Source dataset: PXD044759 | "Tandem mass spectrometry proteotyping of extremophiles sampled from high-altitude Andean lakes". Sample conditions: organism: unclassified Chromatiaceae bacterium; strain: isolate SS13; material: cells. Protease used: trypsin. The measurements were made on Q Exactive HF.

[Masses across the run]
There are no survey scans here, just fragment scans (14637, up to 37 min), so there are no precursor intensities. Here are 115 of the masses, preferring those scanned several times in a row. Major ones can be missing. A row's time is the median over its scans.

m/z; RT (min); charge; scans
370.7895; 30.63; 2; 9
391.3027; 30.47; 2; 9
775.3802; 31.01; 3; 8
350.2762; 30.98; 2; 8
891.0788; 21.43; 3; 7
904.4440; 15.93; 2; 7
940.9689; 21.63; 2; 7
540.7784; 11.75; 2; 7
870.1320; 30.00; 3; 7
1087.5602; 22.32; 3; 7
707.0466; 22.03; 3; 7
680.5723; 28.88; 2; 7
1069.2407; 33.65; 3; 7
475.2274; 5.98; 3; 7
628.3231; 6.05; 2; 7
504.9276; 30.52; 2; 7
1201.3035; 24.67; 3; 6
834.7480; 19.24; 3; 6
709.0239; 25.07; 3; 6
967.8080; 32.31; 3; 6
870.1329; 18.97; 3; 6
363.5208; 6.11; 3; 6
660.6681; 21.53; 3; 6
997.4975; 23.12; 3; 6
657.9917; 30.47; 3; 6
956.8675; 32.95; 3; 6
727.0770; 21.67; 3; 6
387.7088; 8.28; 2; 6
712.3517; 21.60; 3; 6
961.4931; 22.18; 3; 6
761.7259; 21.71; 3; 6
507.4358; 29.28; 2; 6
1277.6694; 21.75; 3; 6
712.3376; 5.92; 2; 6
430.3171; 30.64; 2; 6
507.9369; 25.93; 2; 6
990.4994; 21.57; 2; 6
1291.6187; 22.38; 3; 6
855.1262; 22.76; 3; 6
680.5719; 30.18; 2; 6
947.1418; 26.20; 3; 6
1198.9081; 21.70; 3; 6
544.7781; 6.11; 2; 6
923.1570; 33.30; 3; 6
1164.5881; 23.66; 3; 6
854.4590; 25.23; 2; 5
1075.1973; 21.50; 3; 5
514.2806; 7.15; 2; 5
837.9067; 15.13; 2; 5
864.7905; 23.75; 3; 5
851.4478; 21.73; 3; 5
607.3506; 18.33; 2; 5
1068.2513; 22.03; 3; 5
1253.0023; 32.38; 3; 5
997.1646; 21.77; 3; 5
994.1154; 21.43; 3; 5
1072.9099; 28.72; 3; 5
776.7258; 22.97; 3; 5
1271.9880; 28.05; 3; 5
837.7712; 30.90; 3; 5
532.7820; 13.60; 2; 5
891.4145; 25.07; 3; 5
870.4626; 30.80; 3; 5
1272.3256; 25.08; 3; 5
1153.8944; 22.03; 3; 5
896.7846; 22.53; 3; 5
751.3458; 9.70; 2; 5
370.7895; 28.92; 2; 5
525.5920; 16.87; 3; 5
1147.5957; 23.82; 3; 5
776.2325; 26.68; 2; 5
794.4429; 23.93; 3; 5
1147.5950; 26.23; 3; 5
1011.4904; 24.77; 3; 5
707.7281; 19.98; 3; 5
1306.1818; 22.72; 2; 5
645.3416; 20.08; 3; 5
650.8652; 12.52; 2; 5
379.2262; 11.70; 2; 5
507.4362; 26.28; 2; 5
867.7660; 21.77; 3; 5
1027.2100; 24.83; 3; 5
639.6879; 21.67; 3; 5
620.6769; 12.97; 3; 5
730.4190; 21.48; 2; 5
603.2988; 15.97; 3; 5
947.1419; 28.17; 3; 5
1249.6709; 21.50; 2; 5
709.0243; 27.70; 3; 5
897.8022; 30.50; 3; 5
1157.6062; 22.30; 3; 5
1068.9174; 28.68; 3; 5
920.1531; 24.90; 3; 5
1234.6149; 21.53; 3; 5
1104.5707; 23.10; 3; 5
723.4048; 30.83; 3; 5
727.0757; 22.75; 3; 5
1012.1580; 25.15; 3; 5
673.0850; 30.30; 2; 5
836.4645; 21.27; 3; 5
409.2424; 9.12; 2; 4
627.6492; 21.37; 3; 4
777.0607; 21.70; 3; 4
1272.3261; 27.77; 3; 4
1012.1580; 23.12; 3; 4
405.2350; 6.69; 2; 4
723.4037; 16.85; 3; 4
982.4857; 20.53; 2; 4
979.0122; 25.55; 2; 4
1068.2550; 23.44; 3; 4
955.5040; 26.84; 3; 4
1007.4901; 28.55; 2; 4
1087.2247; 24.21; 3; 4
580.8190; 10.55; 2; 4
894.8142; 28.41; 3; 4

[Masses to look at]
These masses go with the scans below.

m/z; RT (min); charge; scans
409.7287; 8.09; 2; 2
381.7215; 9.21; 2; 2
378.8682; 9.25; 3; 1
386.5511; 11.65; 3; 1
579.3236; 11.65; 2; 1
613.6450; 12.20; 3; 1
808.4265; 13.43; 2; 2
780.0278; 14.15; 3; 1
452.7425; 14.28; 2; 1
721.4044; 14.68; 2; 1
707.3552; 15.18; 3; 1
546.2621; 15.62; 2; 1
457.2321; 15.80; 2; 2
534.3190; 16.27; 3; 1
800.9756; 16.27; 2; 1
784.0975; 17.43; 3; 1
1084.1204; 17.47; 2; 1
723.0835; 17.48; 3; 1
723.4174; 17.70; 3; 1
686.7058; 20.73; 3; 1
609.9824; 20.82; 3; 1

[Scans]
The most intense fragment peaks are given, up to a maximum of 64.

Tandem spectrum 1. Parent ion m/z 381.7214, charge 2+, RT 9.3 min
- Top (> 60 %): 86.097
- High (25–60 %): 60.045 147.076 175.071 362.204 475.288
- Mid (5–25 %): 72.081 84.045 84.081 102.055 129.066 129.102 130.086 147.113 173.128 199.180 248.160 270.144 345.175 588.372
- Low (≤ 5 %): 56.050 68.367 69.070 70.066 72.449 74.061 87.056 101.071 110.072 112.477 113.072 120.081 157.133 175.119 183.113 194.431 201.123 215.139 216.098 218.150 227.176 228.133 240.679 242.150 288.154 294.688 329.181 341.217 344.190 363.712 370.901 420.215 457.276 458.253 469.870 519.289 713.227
Interpretation: SSIINTK
Estimated confidence: medium
Ions assigned:
60.045  a1
74.061  T immonium
84.081  K-NH3 immonium
86.097  L/I immonium
87.056  N immonium
129.102  y1-H2O
130.086  y1-NH3
147.076  a2
147.113  y1
173.128  SI-CO internal
175.071  b2
183.113  SI-H2O internal
199.180  II-CO internal
201.123  SI internal
216.098  NT internal
227.176  II internal
228.133  IN internal
248.160  y2
270.144  b3-H2O
288.154  b3
294.688  y5 2+
329.181  INT internal
341.217  IIN internal
344.190  y3-H2O
345.175  y3-NH3
362.204  y3
457.276  y4-H2O
475.288  y4
588.372  y5

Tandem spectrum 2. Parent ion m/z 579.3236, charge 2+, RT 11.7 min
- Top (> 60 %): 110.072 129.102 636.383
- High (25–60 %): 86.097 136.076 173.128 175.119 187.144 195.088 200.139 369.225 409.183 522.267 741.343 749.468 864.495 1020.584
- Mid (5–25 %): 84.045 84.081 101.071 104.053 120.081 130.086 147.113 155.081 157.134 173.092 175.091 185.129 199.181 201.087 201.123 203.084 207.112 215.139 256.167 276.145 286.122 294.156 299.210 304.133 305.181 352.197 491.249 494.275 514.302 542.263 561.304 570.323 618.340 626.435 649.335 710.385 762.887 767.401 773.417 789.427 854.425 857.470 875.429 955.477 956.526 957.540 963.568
Interpretation: HGVDLPAVPPR
Estimated confidence: high
Ions assigned:
86.097  L/I immonium
110.072  H immonium
175.119  y1
195.088  b2
276.145  b3-H2O
294.156  b3
352.197  y3-NH3
369.225  y3
409.183  b4
494.275  a5
522.267  b5
570.323  prec-H2O 2+
636.383  y6
749.468  y7
789.427  b8
864.495  y8
963.568  y9
1020.584  y10

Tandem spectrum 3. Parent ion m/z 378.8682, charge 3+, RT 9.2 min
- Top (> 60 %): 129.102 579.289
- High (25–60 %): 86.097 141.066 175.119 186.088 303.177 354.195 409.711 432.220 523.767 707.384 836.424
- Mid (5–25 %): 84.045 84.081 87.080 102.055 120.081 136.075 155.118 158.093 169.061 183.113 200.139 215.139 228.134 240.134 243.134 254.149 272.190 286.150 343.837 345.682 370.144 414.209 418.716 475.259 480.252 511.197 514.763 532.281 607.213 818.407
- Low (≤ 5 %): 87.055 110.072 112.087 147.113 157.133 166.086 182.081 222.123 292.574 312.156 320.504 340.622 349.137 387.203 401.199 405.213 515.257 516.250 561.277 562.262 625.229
Interpretation: ANIEKFEQR
Estimated confidence: high
Ions assigned:
84.045  E-H2O immonium
84.081  K-NH3 immonium
86.097  L/I immonium
87.055  N immonium
102.055  E immonium
112.087  R-NH3 immonium
120.081  F immonium
158.093  a2
169.061  b2-NH3
175.119  y1
186.088  b2
200.139  NI-CO internal
215.139  IE-CO internal
228.134  NI internal
243.134  IE internal
286.150  y2-NH3
303.177  y2
345.682  y5-NH3 2+
354.195  y5 2+
387.203  EKF-H2O internal
405.213  EKF internal
409.711  y6-H2O 2+
414.209  y3-H2O
418.716  y6 2+
432.220  y3
475.259  y7 2+
523.767  y8-NH3 2+
532.281  y8 2+
561.277  y4-H2O
562.262  y4-NH3
579.289  y4
707.384  y5
836.424  y6

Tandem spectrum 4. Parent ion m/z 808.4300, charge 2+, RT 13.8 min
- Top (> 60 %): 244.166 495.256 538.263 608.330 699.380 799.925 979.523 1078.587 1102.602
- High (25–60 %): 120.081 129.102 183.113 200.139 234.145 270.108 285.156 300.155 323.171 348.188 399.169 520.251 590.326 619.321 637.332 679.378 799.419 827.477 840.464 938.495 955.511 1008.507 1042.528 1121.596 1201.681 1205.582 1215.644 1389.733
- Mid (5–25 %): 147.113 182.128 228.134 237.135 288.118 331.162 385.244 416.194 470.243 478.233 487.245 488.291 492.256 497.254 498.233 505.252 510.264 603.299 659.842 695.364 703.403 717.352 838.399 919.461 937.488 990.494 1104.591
Interpretation: EASIHVSNVAIFNSK
Estimated confidence: fairly high
Ions assigned:
120.081  F immonium
129.102  y1-H2O
147.113  y1
234.145  y2
237.135  HV internal
270.108  b3-H2O
285.156  NVA internal
288.118  b3
331.162  y3-NH3
348.188  y3
478.233  y4-NH3
495.256  y4
510.264  a5
520.251  b5-H2O
538.263  b5
590.326  y5-H2O
608.330  y5
619.321  b6-H2O
637.332  b6
679.378  y6
699.380  y13-H2O 2+
799.419  prec-H2O 2+
799.925  prec-NH3 2+
838.399  b8
919.461  b9-H2O
937.488  b9
979.523  y9
990.494  b10-H2O
1008.507  b10
1078.587  y10
1121.596  b11
1215.644  y11

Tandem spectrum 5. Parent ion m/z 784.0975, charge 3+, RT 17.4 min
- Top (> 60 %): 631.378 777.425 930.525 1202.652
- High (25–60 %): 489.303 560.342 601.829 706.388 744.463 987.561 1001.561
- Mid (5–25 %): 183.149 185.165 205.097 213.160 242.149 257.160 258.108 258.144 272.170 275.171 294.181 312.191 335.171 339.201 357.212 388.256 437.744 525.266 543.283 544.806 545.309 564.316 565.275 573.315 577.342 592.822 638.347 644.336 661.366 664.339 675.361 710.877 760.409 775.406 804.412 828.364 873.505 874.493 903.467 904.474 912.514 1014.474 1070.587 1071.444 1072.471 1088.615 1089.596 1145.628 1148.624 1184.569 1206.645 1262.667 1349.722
Interpretation: LVINHEAPLTGGFAGEIAATIQK
Estimated confidence: high
Ions assigned:
185.165  a2
205.097  GF internal
213.160  b2
242.149  IQ internal
257.160  y2-H2O
258.108  AGE internal
258.144  y2-NH3
275.171  y2
294.181  PLT-H2O internal
312.191  PLT internal
357.212  IAAT internal
388.256  y3
437.744  b8 2+
489.303  y4
544.806  b10 2+
560.342  y5
564.316  b11-H2O 2+
573.315  b11 2+
577.342  b5
592.822  b12-H2O 2+
601.829  b12 2+
631.378  y6
675.361  b13 2+
706.388  b6
710.877  b14 2+
744.463  y7
760.409  b7-NH3
777.425  b7
873.505  y8
912.514  y9-H2O
930.525  y9
987.561  b9
1001.561  y10
1070.587  b10-H2O
1088.615  b10
1145.628  b11
1148.624  y11
1202.652  b12
1262.667  y13
1349.722  b13

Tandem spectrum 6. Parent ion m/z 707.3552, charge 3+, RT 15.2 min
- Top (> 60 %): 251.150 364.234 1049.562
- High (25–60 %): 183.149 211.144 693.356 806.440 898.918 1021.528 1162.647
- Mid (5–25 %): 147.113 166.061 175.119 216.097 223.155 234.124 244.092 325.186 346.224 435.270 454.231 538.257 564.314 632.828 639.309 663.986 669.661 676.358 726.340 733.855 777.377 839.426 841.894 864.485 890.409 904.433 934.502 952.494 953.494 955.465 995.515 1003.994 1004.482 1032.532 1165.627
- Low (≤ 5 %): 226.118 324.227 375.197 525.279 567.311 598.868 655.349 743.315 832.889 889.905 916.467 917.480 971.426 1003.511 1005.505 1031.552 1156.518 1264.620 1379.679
Interpretation: IPINESSDDKSQIEEFIR
Estimated confidence: high
Ions assigned:
175.119  y1
183.149  a2
211.144  b2
216.097  SQ internal
244.092  NE internal
324.227  b3
325.186  PIN internal
435.270  y3
454.231  PINE internal
564.314  y4
567.311  b5
632.828  y10 2+
669.661  y17 3+
693.356  y5
733.855  y12 2+
777.377  y13 2+
806.440  y6
832.889  y14-H2O 2+
841.894  y14 2+
889.905  y15-H2O 2+
890.409  y15-NH3 2+
898.918  y15 2+
917.480  y7-NH3
934.502  y7
955.465  y16 2+
971.426  b9
1003.511  y8-H2O
1003.994  y17 2+
1021.528  y8
1379.679  y11

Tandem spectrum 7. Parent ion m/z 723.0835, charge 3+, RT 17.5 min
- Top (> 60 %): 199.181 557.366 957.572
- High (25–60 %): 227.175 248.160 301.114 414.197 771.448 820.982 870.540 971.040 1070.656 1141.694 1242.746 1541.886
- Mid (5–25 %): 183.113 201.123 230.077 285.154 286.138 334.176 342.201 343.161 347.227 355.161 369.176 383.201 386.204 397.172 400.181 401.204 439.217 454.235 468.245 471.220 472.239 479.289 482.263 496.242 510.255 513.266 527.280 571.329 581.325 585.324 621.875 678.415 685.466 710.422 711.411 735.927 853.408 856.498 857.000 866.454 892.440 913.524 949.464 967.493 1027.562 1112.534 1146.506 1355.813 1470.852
Interpretation: ILDNAVADLTAISGQKPLVTK
Estimated confidence: high
Ions assigned:
183.113  IS-H2O internal
199.181  a2
201.123  IS internal
227.175  b2
230.077  DN internal
248.160  y2
285.154  NAV internal
286.138  VAD internal
301.114  DNA internal
342.201  b3
343.161  LDN internal
347.227  y3
386.204  ISGQ internal
400.181  DNAV internal
401.204  ADLT internal
414.197  LDNA internal
439.217  b4-NH3
479.289  y9 2+
510.255  b5-NH3
527.280  b5
557.366  y5
621.875  y12 2+
678.415  y13 2+
685.466  y6
735.927  y14 2+
771.448  y15 2+
820.982  y16 2+
856.498  y17 2+
857.000  y17 2+ isotope
870.540  y8
913.524  y18 2+
957.572  y9
971.040  y19 2+
1070.656  y10
1141.694  y11
1242.746  y12
1355.813  y13
1470.852  y14
1541.886  y15

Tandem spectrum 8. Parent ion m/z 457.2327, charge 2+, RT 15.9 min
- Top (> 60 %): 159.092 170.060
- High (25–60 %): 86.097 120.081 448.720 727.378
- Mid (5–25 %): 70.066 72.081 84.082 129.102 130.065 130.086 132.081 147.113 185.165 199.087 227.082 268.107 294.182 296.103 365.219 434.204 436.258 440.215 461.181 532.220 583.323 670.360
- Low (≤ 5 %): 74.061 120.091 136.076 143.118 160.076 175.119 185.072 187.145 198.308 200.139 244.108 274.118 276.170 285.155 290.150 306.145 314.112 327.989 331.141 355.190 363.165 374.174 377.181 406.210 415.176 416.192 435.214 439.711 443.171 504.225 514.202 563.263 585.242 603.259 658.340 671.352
Interpretation: WGSFAAFK
Estimated confidence: high
Ions assigned:
84.082  K-NH3 immonium
120.081  F immonium
129.102  y1-H2O
130.086  y1-NH3
147.113  y1
159.092  W immonium
244.108  b2
276.170  y2-H2O
290.150  FAA internal
294.182  y2
306.145  SFA internal
331.141  b3
355.190  y7-H2O 2+
363.165  GSFA internal
365.219  y3
377.181  SFAA internal
436.258  y4
448.720  prec-NH3 2+
583.323  y5
670.360  y6
727.378  y7

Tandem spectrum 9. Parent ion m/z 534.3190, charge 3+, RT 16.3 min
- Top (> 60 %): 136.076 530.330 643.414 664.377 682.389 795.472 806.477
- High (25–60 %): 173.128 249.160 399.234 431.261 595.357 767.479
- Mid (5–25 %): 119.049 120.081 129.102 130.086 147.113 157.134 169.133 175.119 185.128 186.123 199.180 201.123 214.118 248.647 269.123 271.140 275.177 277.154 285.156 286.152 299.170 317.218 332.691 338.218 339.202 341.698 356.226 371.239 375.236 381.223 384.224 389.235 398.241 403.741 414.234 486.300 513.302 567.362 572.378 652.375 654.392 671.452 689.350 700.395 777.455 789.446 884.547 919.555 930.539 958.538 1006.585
Interpretation: ERIPVSIYLVNGIK
Estimated confidence: high
Ions assigned:
129.102  y1-H2O
130.086  y1-NH3
136.076  Y immonium
147.113  y1
173.128  SI-CO internal
186.123  VN-CO internal
201.123  SI internal
214.118  VN internal
248.647  b4 2+
249.160  IY-CO internal
269.123  b2-NH3
271.140  VNG internal
277.154  IY internal
285.156  NGI internal
286.152  b2
317.218  y3
332.691  b6-H2O 2+
341.698  b6 2+
371.239  a3
381.223  b3-H2O
384.224  LVNG internal
389.235  b7-H2O 2+
398.241  b7 2+
399.234  b3
403.741  y7 2+
414.234  y4-NH3
431.261  y4
513.302  y5-NH3
530.330  y5
567.362  a5
595.357  b5
643.414  y6
654.392  a6
664.377  b6-H2O
682.389  b6
767.479  a7
777.455  b7-H2O
789.446  y7-NH3
795.472  b7
806.477  y7
919.555  y8
930.539  a8
958.538  b8
1006.585  y9

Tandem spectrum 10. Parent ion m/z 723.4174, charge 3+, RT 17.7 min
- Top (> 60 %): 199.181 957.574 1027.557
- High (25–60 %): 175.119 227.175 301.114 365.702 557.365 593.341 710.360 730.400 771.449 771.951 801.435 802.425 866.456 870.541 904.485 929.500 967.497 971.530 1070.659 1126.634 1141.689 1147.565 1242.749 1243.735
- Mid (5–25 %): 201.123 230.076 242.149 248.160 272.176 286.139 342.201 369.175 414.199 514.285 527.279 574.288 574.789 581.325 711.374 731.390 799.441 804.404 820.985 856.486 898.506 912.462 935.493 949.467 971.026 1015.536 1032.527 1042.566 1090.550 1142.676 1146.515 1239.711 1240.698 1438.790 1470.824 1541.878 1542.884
Interpretation: ILDNAVADLTAISGQKPLVTK via the M+1 peak
Estimated confidence: high
Ions assigned:
199.181  a2
227.175  b2
242.149  AVA internal
248.160  y2
286.139  VAD internal
301.114  DNA internal
342.201  b3
414.199  LDNA internal
527.279  b5
557.365  y5
771.449  y15 2+
771.951  y15 2+ isotope
820.985  y16 2+
856.486  y17 2+
870.541  y8
957.574  y9
971.026  y19 2+
971.530  y19 2+ isotope
1070.659  y10
1141.689  y11
1242.749  y12
1470.824  y14
1541.878  y15
1542.884  y15 isotope

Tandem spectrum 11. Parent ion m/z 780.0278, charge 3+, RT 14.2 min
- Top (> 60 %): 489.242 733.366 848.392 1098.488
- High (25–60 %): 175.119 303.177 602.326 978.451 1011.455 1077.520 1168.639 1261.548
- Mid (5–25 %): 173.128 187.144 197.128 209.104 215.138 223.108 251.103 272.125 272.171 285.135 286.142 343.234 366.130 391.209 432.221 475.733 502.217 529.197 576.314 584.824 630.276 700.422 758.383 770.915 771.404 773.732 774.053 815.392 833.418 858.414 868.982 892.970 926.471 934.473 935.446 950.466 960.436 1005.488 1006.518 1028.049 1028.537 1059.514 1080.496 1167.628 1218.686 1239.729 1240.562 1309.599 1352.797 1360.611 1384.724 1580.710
Interpretation: not identified

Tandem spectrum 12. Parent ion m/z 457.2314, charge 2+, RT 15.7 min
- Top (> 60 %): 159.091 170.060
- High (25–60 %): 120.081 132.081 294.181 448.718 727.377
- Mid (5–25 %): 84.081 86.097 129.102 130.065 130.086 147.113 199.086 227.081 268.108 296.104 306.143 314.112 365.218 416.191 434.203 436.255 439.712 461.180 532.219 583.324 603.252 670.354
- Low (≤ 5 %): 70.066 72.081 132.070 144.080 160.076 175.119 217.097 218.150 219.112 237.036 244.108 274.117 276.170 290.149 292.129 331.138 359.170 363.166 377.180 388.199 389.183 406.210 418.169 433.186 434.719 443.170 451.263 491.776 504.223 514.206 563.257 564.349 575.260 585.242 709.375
Same precursor as scan 8 and at about the same time. Shared peaks include that scan's b3, y1, y2, y3, y4, y5, y6 and y7.
Interpretation: WGSFAAFK
Estimated confidence: high
Ions assigned:
84.081  K-NH3 immonium
120.081  F immonium
129.102  y1-H2O
130.086  y1-NH3
147.113  y1
159.091  W immonium
219.112  FA internal
244.108  b2
274.117  GSF-H2O internal
276.170  y2-H2O
290.149  FAA internal
292.129  GSF internal
294.181  y2
306.143  SFA internal
331.138  b3
363.166  GSFA internal
365.218  y3
377.180  SFAA internal
436.255  y4
448.718  prec-NH3 2+
583.324  y5
670.354  y6
727.377  y7

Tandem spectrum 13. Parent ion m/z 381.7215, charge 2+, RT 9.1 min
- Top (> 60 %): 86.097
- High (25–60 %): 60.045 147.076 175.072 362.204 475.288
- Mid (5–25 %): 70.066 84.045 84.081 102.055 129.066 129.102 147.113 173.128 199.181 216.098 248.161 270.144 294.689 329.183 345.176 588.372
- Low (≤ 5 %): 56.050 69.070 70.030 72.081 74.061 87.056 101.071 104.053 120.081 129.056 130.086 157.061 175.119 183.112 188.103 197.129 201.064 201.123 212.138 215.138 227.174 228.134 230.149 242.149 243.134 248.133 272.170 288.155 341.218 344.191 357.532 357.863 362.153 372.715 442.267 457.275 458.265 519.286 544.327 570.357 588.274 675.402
Interpretation: SSIINTK
Estimated confidence: fairly high
Ions assigned:
60.045  a1
74.061  T immonium
84.081  K-NH3 immonium
86.097  L/I immonium
87.056  N immonium
129.102  y1-H2O
130.086  y1-NH3
147.076  a2
147.113  y1
157.061  b2-H2O
173.128  SI-CO internal
175.072  b2
183.112  SI-H2O internal
188.103  NT-CO internal
199.181  II-CO internal
201.123  SI internal
216.098  NT internal
227.174  II internal
228.134  IN internal
230.149  y2-H2O
248.161  y2
270.144  b3-H2O
288.155  b3
294.689  y5 2+
329.183  INT internal
341.218  IIN internal
344.191  y3-H2O
345.176  y3-NH3
362.204  y3
372.715  prec-H2O 2+
442.267  IINT internal
457.275  y4-H2O
458.265  y4-NH3
475.288  y4
570.357  y5-H2O
588.372  y5
675.402  y6

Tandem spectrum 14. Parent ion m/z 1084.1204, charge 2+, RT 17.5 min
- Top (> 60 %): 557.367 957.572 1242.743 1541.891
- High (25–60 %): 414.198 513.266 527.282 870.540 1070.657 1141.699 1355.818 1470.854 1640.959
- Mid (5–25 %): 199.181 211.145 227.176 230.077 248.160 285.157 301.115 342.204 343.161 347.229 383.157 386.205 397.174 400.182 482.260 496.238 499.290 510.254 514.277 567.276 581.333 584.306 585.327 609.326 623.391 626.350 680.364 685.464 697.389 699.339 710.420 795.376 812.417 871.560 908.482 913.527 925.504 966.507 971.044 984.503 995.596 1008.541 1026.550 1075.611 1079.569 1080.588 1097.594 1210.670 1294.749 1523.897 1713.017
Same neutral mass as scan 7, at another charge and at about the same time. The peaks in common include scan 7's y10, y11, y12, y13, y14, y15, y18 2+ and y19 2+.
Interpretation: ILDNAVADLTAISGQKPLVTK
Estimated confidence: high
Ions assigned:
199.181  a2
211.145  PL internal
227.176  b2
230.077  DN internal
248.160  y2
285.157  NAV internal
301.115  DNA internal
342.204  b3
343.161  LDN internal
347.229  y3
386.205  ISGQ internal
400.182  DNAV internal
414.198  LDNA internal
499.290  a5
510.254  b5-NH3
527.282  b5
557.367  y5
609.326  b6-NH3
626.350  b6
680.364  b7-NH3
685.464  y6
697.389  b7
812.417  b8
870.540  y8
908.482  b9-NH3
913.527  y18 2+
925.504  b9
957.572  y9
971.044  y19 2+
1008.541  b10-H2O
1026.550  b10
1070.657  y10
1075.611  prec-NH3 2+
1079.569  b11-H2O
1097.594  b11
1141.699  y11
1210.670  b12
1242.743  y12
1355.818  y13
1470.854  y14
1523.897  y15-H2O
1541.891  y15
1640.959  y16

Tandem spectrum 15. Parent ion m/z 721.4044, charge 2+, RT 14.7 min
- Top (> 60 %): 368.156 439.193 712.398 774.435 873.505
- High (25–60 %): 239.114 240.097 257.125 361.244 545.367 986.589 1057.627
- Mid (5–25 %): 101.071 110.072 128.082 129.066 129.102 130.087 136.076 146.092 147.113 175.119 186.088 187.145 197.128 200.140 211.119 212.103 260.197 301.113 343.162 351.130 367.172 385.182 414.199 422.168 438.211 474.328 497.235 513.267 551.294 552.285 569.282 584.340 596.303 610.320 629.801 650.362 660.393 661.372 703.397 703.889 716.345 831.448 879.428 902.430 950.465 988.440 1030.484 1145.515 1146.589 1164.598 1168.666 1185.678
Interpretation: QQQALVNDALTIK
Estimated confidence: high
Ions assigned:
101.071  a1
129.102  y1-H2O
130.087  y1-NH3
147.113  y1
239.114  b2-H2O
240.097  b2-NH3
257.125  b2
260.197  y2
301.113  NDA internal
361.244  y3
367.172  b3-H2O
368.156  b3-NH3
385.182  b3
414.199  NDAL internal
438.211  b4-H2O
439.193  b4-NH3
474.328  y4
545.367  y5
551.294  b5-H2O
584.340  y11-H2O 2+
650.362  b6-H2O
660.393  y6
712.398  prec-H2O 2+
774.435  y7
873.505  y8
879.428  b8-H2O
950.465  b9-H2O
986.589  y9
1057.627  y10
1164.598  b11-H2O
1168.666  y11-NH3
1185.678  y11

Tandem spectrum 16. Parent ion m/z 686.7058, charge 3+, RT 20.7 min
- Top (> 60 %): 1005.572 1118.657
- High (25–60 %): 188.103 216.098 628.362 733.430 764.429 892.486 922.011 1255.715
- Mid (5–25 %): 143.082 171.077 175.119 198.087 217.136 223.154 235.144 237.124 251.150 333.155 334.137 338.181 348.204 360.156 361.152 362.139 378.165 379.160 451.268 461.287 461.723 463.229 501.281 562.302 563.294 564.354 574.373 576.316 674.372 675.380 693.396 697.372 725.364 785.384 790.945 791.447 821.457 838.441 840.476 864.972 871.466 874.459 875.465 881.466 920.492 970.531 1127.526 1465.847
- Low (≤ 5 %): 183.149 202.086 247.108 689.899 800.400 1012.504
Interpretation: NTYVDPLHILQAELLYR
Estimated confidence: high
Ions assigned:
175.119  y1
188.103  a2
198.087  b2-H2O
216.098  b2
223.154  LH-CO internal
251.150  LH internal
338.181  y2
348.204  PLH internal
361.152  b3-H2O
362.139  b3-NH3
378.165  YVD internal
379.160  b3
451.268  y3
461.287  PLHI internal
461.723  b8-H2O 2+
463.229  DPLH internal
564.354  y4
574.373  PLHIL internal
628.362  y10 2+
675.380  y5-H2O
693.396  y5
733.430  y12 2+
764.429  y6
785.384  b7-H2O
790.945  y13 2+
791.447  y13 2+ isotope
840.476  y14 2+
875.465  y7-NH3
892.486  y7
922.011  y15 2+
1005.572  y8
1118.657  y9
1255.715  y10
1465.847  y12

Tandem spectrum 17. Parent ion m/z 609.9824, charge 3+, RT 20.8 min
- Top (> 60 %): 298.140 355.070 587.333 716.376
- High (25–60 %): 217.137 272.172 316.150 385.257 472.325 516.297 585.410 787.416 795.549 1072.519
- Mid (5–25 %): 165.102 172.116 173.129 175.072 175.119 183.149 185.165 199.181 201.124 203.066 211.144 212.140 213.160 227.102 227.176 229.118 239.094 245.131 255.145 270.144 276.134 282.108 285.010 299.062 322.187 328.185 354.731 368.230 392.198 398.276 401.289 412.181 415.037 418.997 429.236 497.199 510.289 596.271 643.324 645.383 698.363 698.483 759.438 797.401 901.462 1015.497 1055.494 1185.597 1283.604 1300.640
Interpretation: DSIIVDLGNNAEAMLPR
Estimated confidence: high
Ions assigned:
173.129  SI-CO internal
175.072  a2
175.119  y1
183.149  LP-CO internal
185.165  IV-CO internal
199.181  II-CO internal
201.124  SI internal
203.066  b2
211.144  LP internal
213.160  IV internal
217.137  ML-CO internal
227.176  II internal
229.118  DL internal
245.131  ML internal
255.145  y2-NH3
272.172  y2
298.140  b3-H2O
316.150  b3
328.185  IVD internal
368.230  y3-NH3
385.257  y3
429.236  b4
510.289  b5-H2O
516.297  y4
587.333  y5
643.324  b6
698.363  y6-H2O
716.376  y6
787.416  y7
901.462  y8
1015.497  y9
1055.494  y10-NH3
1072.519  y10
1185.597  y11
1283.604  y12-NH3
1300.640  y12

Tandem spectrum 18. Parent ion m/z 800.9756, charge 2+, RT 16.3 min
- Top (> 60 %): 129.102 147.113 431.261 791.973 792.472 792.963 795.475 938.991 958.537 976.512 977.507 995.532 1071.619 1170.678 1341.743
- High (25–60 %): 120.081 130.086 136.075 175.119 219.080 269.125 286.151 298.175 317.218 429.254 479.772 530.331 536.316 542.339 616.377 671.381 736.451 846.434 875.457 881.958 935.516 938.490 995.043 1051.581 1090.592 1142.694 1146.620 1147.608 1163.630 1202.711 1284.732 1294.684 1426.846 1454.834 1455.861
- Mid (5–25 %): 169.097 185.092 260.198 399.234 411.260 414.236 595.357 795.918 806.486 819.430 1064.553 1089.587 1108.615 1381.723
The same neutral mass as scan 9, at another charge and at about the same time. The peaks in common include scan 9's b5, b7, b8, y1, y3, y4, y5 and y7.
Interpretation: ERIPVSIYLVNGIK
Estimated confidence: high
Ions assigned:
129.102  y1-H2O
130.086  y1-NH3
136.075  Y immonium
147.113  y1
260.198  y2
269.125  b2-NH3
286.151  b2
317.218  y3
399.234  b3
414.236  y4-NH3
431.261  y4
479.772  b8 2+
530.331  y5
536.316  b9 2+
595.357  b5
671.381  b12 2+
736.451  y13 2+
791.973  prec-H2O 2+
792.472  prec-NH3 2+
795.475  b7
806.486  y7
958.537  b8
1071.619  b9
1142.694  a10
1170.678  b10
1202.711  y11
1284.732  b11
1341.743  b12
1426.846  a13
1454.834  b13

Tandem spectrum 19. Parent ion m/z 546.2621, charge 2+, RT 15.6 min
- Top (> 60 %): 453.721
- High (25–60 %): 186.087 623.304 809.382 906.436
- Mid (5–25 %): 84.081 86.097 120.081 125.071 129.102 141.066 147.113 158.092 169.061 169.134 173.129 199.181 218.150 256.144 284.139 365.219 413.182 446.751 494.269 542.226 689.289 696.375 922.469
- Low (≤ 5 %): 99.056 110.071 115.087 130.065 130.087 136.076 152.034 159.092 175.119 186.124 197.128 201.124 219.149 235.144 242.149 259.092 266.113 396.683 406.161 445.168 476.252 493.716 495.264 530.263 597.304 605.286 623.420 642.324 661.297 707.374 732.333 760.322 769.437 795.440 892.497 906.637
Interpretation: ANPWEEFAK
Estimated confidence: high
Ions assigned:
84.081  K-NH3 immonium
120.081  F immonium
129.102  y1-H2O
130.087  y1-NH3
147.113  y1
158.092  a2
159.092  W immonium
169.061  b2-NH3
186.087  b2
201.124  y2-NH3
218.150  y2
256.144  PW-CO internal
259.092  EE internal
266.113  b3-NH3
284.139  PW internal
365.219  y3
396.683  y6-NH3 2+
406.161  EEF internal
413.182  PWE internal
445.168  WEE internal
453.721  y7 2+
476.252  y4-H2O
542.226  PWEE internal
623.304  y5
689.289  PWEEF internal
809.382  y6
906.436  y7

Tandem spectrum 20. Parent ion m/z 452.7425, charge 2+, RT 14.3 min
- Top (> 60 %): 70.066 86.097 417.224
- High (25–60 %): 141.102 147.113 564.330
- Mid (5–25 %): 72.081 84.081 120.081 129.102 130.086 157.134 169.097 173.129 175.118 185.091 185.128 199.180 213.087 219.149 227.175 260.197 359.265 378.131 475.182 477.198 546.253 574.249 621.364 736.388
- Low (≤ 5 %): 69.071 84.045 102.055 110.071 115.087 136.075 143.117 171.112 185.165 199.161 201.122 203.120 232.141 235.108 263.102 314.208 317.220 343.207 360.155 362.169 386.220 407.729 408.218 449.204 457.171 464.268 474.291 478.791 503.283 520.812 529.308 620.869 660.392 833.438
Interpretation: APDFDLVK
Estimated confidence: fairly high
Ions assigned:
70.066  P immonium
72.081  V immonium
84.081  K-NH3 immonium
86.097  L/I immonium
120.081  F immonium
129.102  y1-H2O
130.086  y1-NH3
141.102  a2
147.113  y1
169.097  b2
185.091  PD-CO internal
213.087  PD internal
235.108  DF-CO internal
263.102  DF internal
359.265  y3
360.155  PDF internal
378.131  DFD internal
408.218  y7-H2O 2+
417.224  y7 2+
474.291  y4
475.182  PDFD internal
621.364  y5
736.388  y6
833.438  y7

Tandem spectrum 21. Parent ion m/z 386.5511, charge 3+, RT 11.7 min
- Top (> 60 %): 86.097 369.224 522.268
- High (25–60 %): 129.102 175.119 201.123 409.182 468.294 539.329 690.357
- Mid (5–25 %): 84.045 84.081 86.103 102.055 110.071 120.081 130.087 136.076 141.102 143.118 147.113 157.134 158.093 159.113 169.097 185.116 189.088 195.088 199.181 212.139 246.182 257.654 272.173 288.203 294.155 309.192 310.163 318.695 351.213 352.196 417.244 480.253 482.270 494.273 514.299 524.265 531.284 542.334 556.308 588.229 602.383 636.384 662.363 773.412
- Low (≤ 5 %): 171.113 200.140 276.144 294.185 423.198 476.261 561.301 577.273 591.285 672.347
The same neutral mass as scan 2, in a different charge state and at about the same time. Recurring here: scan 2's b2, b3, b4, b5, y1, y3 and y6.
Interpretation: HGVDLPAVPPR
Estimated confidence: high
Ions assigned:
86.097  L/I immonium
110.071  H immonium
141.102  PA-CO internal
143.118  AV-CO internal
158.093  y1-NH3
169.097  PA internal
171.113  AV internal
175.119  y1
185.116  y3 2+
195.088  b2
272.173  y2
276.144  b3-H2O
294.155  b3
310.163  b6 2+
318.695  y6 2+
351.213  y3-H2O
352.196  y3-NH3
369.224  y3
409.182  b4
468.294  y4
494.273  a5
522.268  b5
539.329  y5
636.384  y6
662.363  a7
672.347  b7-H2O
690.357  b7

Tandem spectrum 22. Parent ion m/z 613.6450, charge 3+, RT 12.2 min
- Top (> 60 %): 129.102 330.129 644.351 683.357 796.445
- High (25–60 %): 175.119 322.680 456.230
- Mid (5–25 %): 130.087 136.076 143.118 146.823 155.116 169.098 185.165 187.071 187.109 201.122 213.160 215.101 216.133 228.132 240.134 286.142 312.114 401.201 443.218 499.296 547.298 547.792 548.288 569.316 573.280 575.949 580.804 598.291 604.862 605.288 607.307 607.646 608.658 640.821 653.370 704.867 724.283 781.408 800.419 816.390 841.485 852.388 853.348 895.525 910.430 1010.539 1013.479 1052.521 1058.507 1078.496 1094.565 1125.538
Interpretation: LGMEKGEAIEHPWVSR
Estimated confidence: fairly high
Ions assigned:
143.118  a2
175.119  y1
322.680  y5 2+
456.230  b9-H2O 2+
547.298  y4
547.792  y9 2+
575.949  y15 3+
598.291  b11 2+
607.646  prec-H2O 3+
640.821  y11 2+
644.351  y5
704.867  y12 2+
781.408  y6
816.390  b8
1058.507  b10
1094.565  y9

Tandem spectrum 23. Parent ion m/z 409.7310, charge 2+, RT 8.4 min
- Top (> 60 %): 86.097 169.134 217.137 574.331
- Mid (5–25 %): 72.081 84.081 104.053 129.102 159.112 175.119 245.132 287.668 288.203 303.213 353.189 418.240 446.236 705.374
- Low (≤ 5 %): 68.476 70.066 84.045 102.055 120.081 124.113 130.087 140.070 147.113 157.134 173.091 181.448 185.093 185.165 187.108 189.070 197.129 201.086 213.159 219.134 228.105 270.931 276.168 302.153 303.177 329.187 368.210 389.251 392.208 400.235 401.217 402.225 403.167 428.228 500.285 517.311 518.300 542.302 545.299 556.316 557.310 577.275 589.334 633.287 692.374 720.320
Interpretation: LMGVDRK
Estimated confidence: high
Ions assigned:
72.081  V immonium
84.081  K-NH3 immonium
86.097  L/I immonium
104.053  M immonium
129.102  y1-H2O
130.087  y1-NH3
147.113  y1
189.070  MG internal
217.137  a2
245.132  b2
287.668  y5 2+
302.153  b3
303.213  y2
353.189  y6 2+
400.235  y3-H2O
401.217  b4
403.167  MGVD internal
418.240  y3
428.228  GVDR internal
500.285  y4-NH3
517.311  y4
556.316  y5-H2O
557.310  y5-NH3
574.331  y5
705.374  y6

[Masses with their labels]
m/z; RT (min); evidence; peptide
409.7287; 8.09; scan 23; LMGVDRK
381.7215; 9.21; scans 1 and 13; SSIINTK
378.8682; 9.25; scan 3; ANIEKFEQR
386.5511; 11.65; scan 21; HGVDLPAVPPR
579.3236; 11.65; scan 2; HGVDLPAVPPR
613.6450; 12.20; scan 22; LGMEKGEAIEHPWVSR
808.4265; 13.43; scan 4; EASIHVSNVAIFNSK
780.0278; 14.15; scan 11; no label
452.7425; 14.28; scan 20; APDFDLVK
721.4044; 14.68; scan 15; QQQALVNDALTIK
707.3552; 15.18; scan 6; IPINESSDDKSQIEEFIR
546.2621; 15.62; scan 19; ANPWEEFAK
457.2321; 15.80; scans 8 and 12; WGSFAAFK
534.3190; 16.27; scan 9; ERIPVSIYLVNGIK
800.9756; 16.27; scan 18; ERIPVSIYLVNGIK
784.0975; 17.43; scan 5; LVINHEAPLTGGFAGEIAATIQK
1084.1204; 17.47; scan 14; ILDNAVADLTAISGQKPLVTK
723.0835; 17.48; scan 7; ILDNAVADLTAISGQKPLVTK
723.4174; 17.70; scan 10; ILDNAVADLTAISGQKPLVTK via the M+1 peak
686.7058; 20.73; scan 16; NTYVDPLHILQAELLYR
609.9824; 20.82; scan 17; DSIIVDLGNNAEAMLPR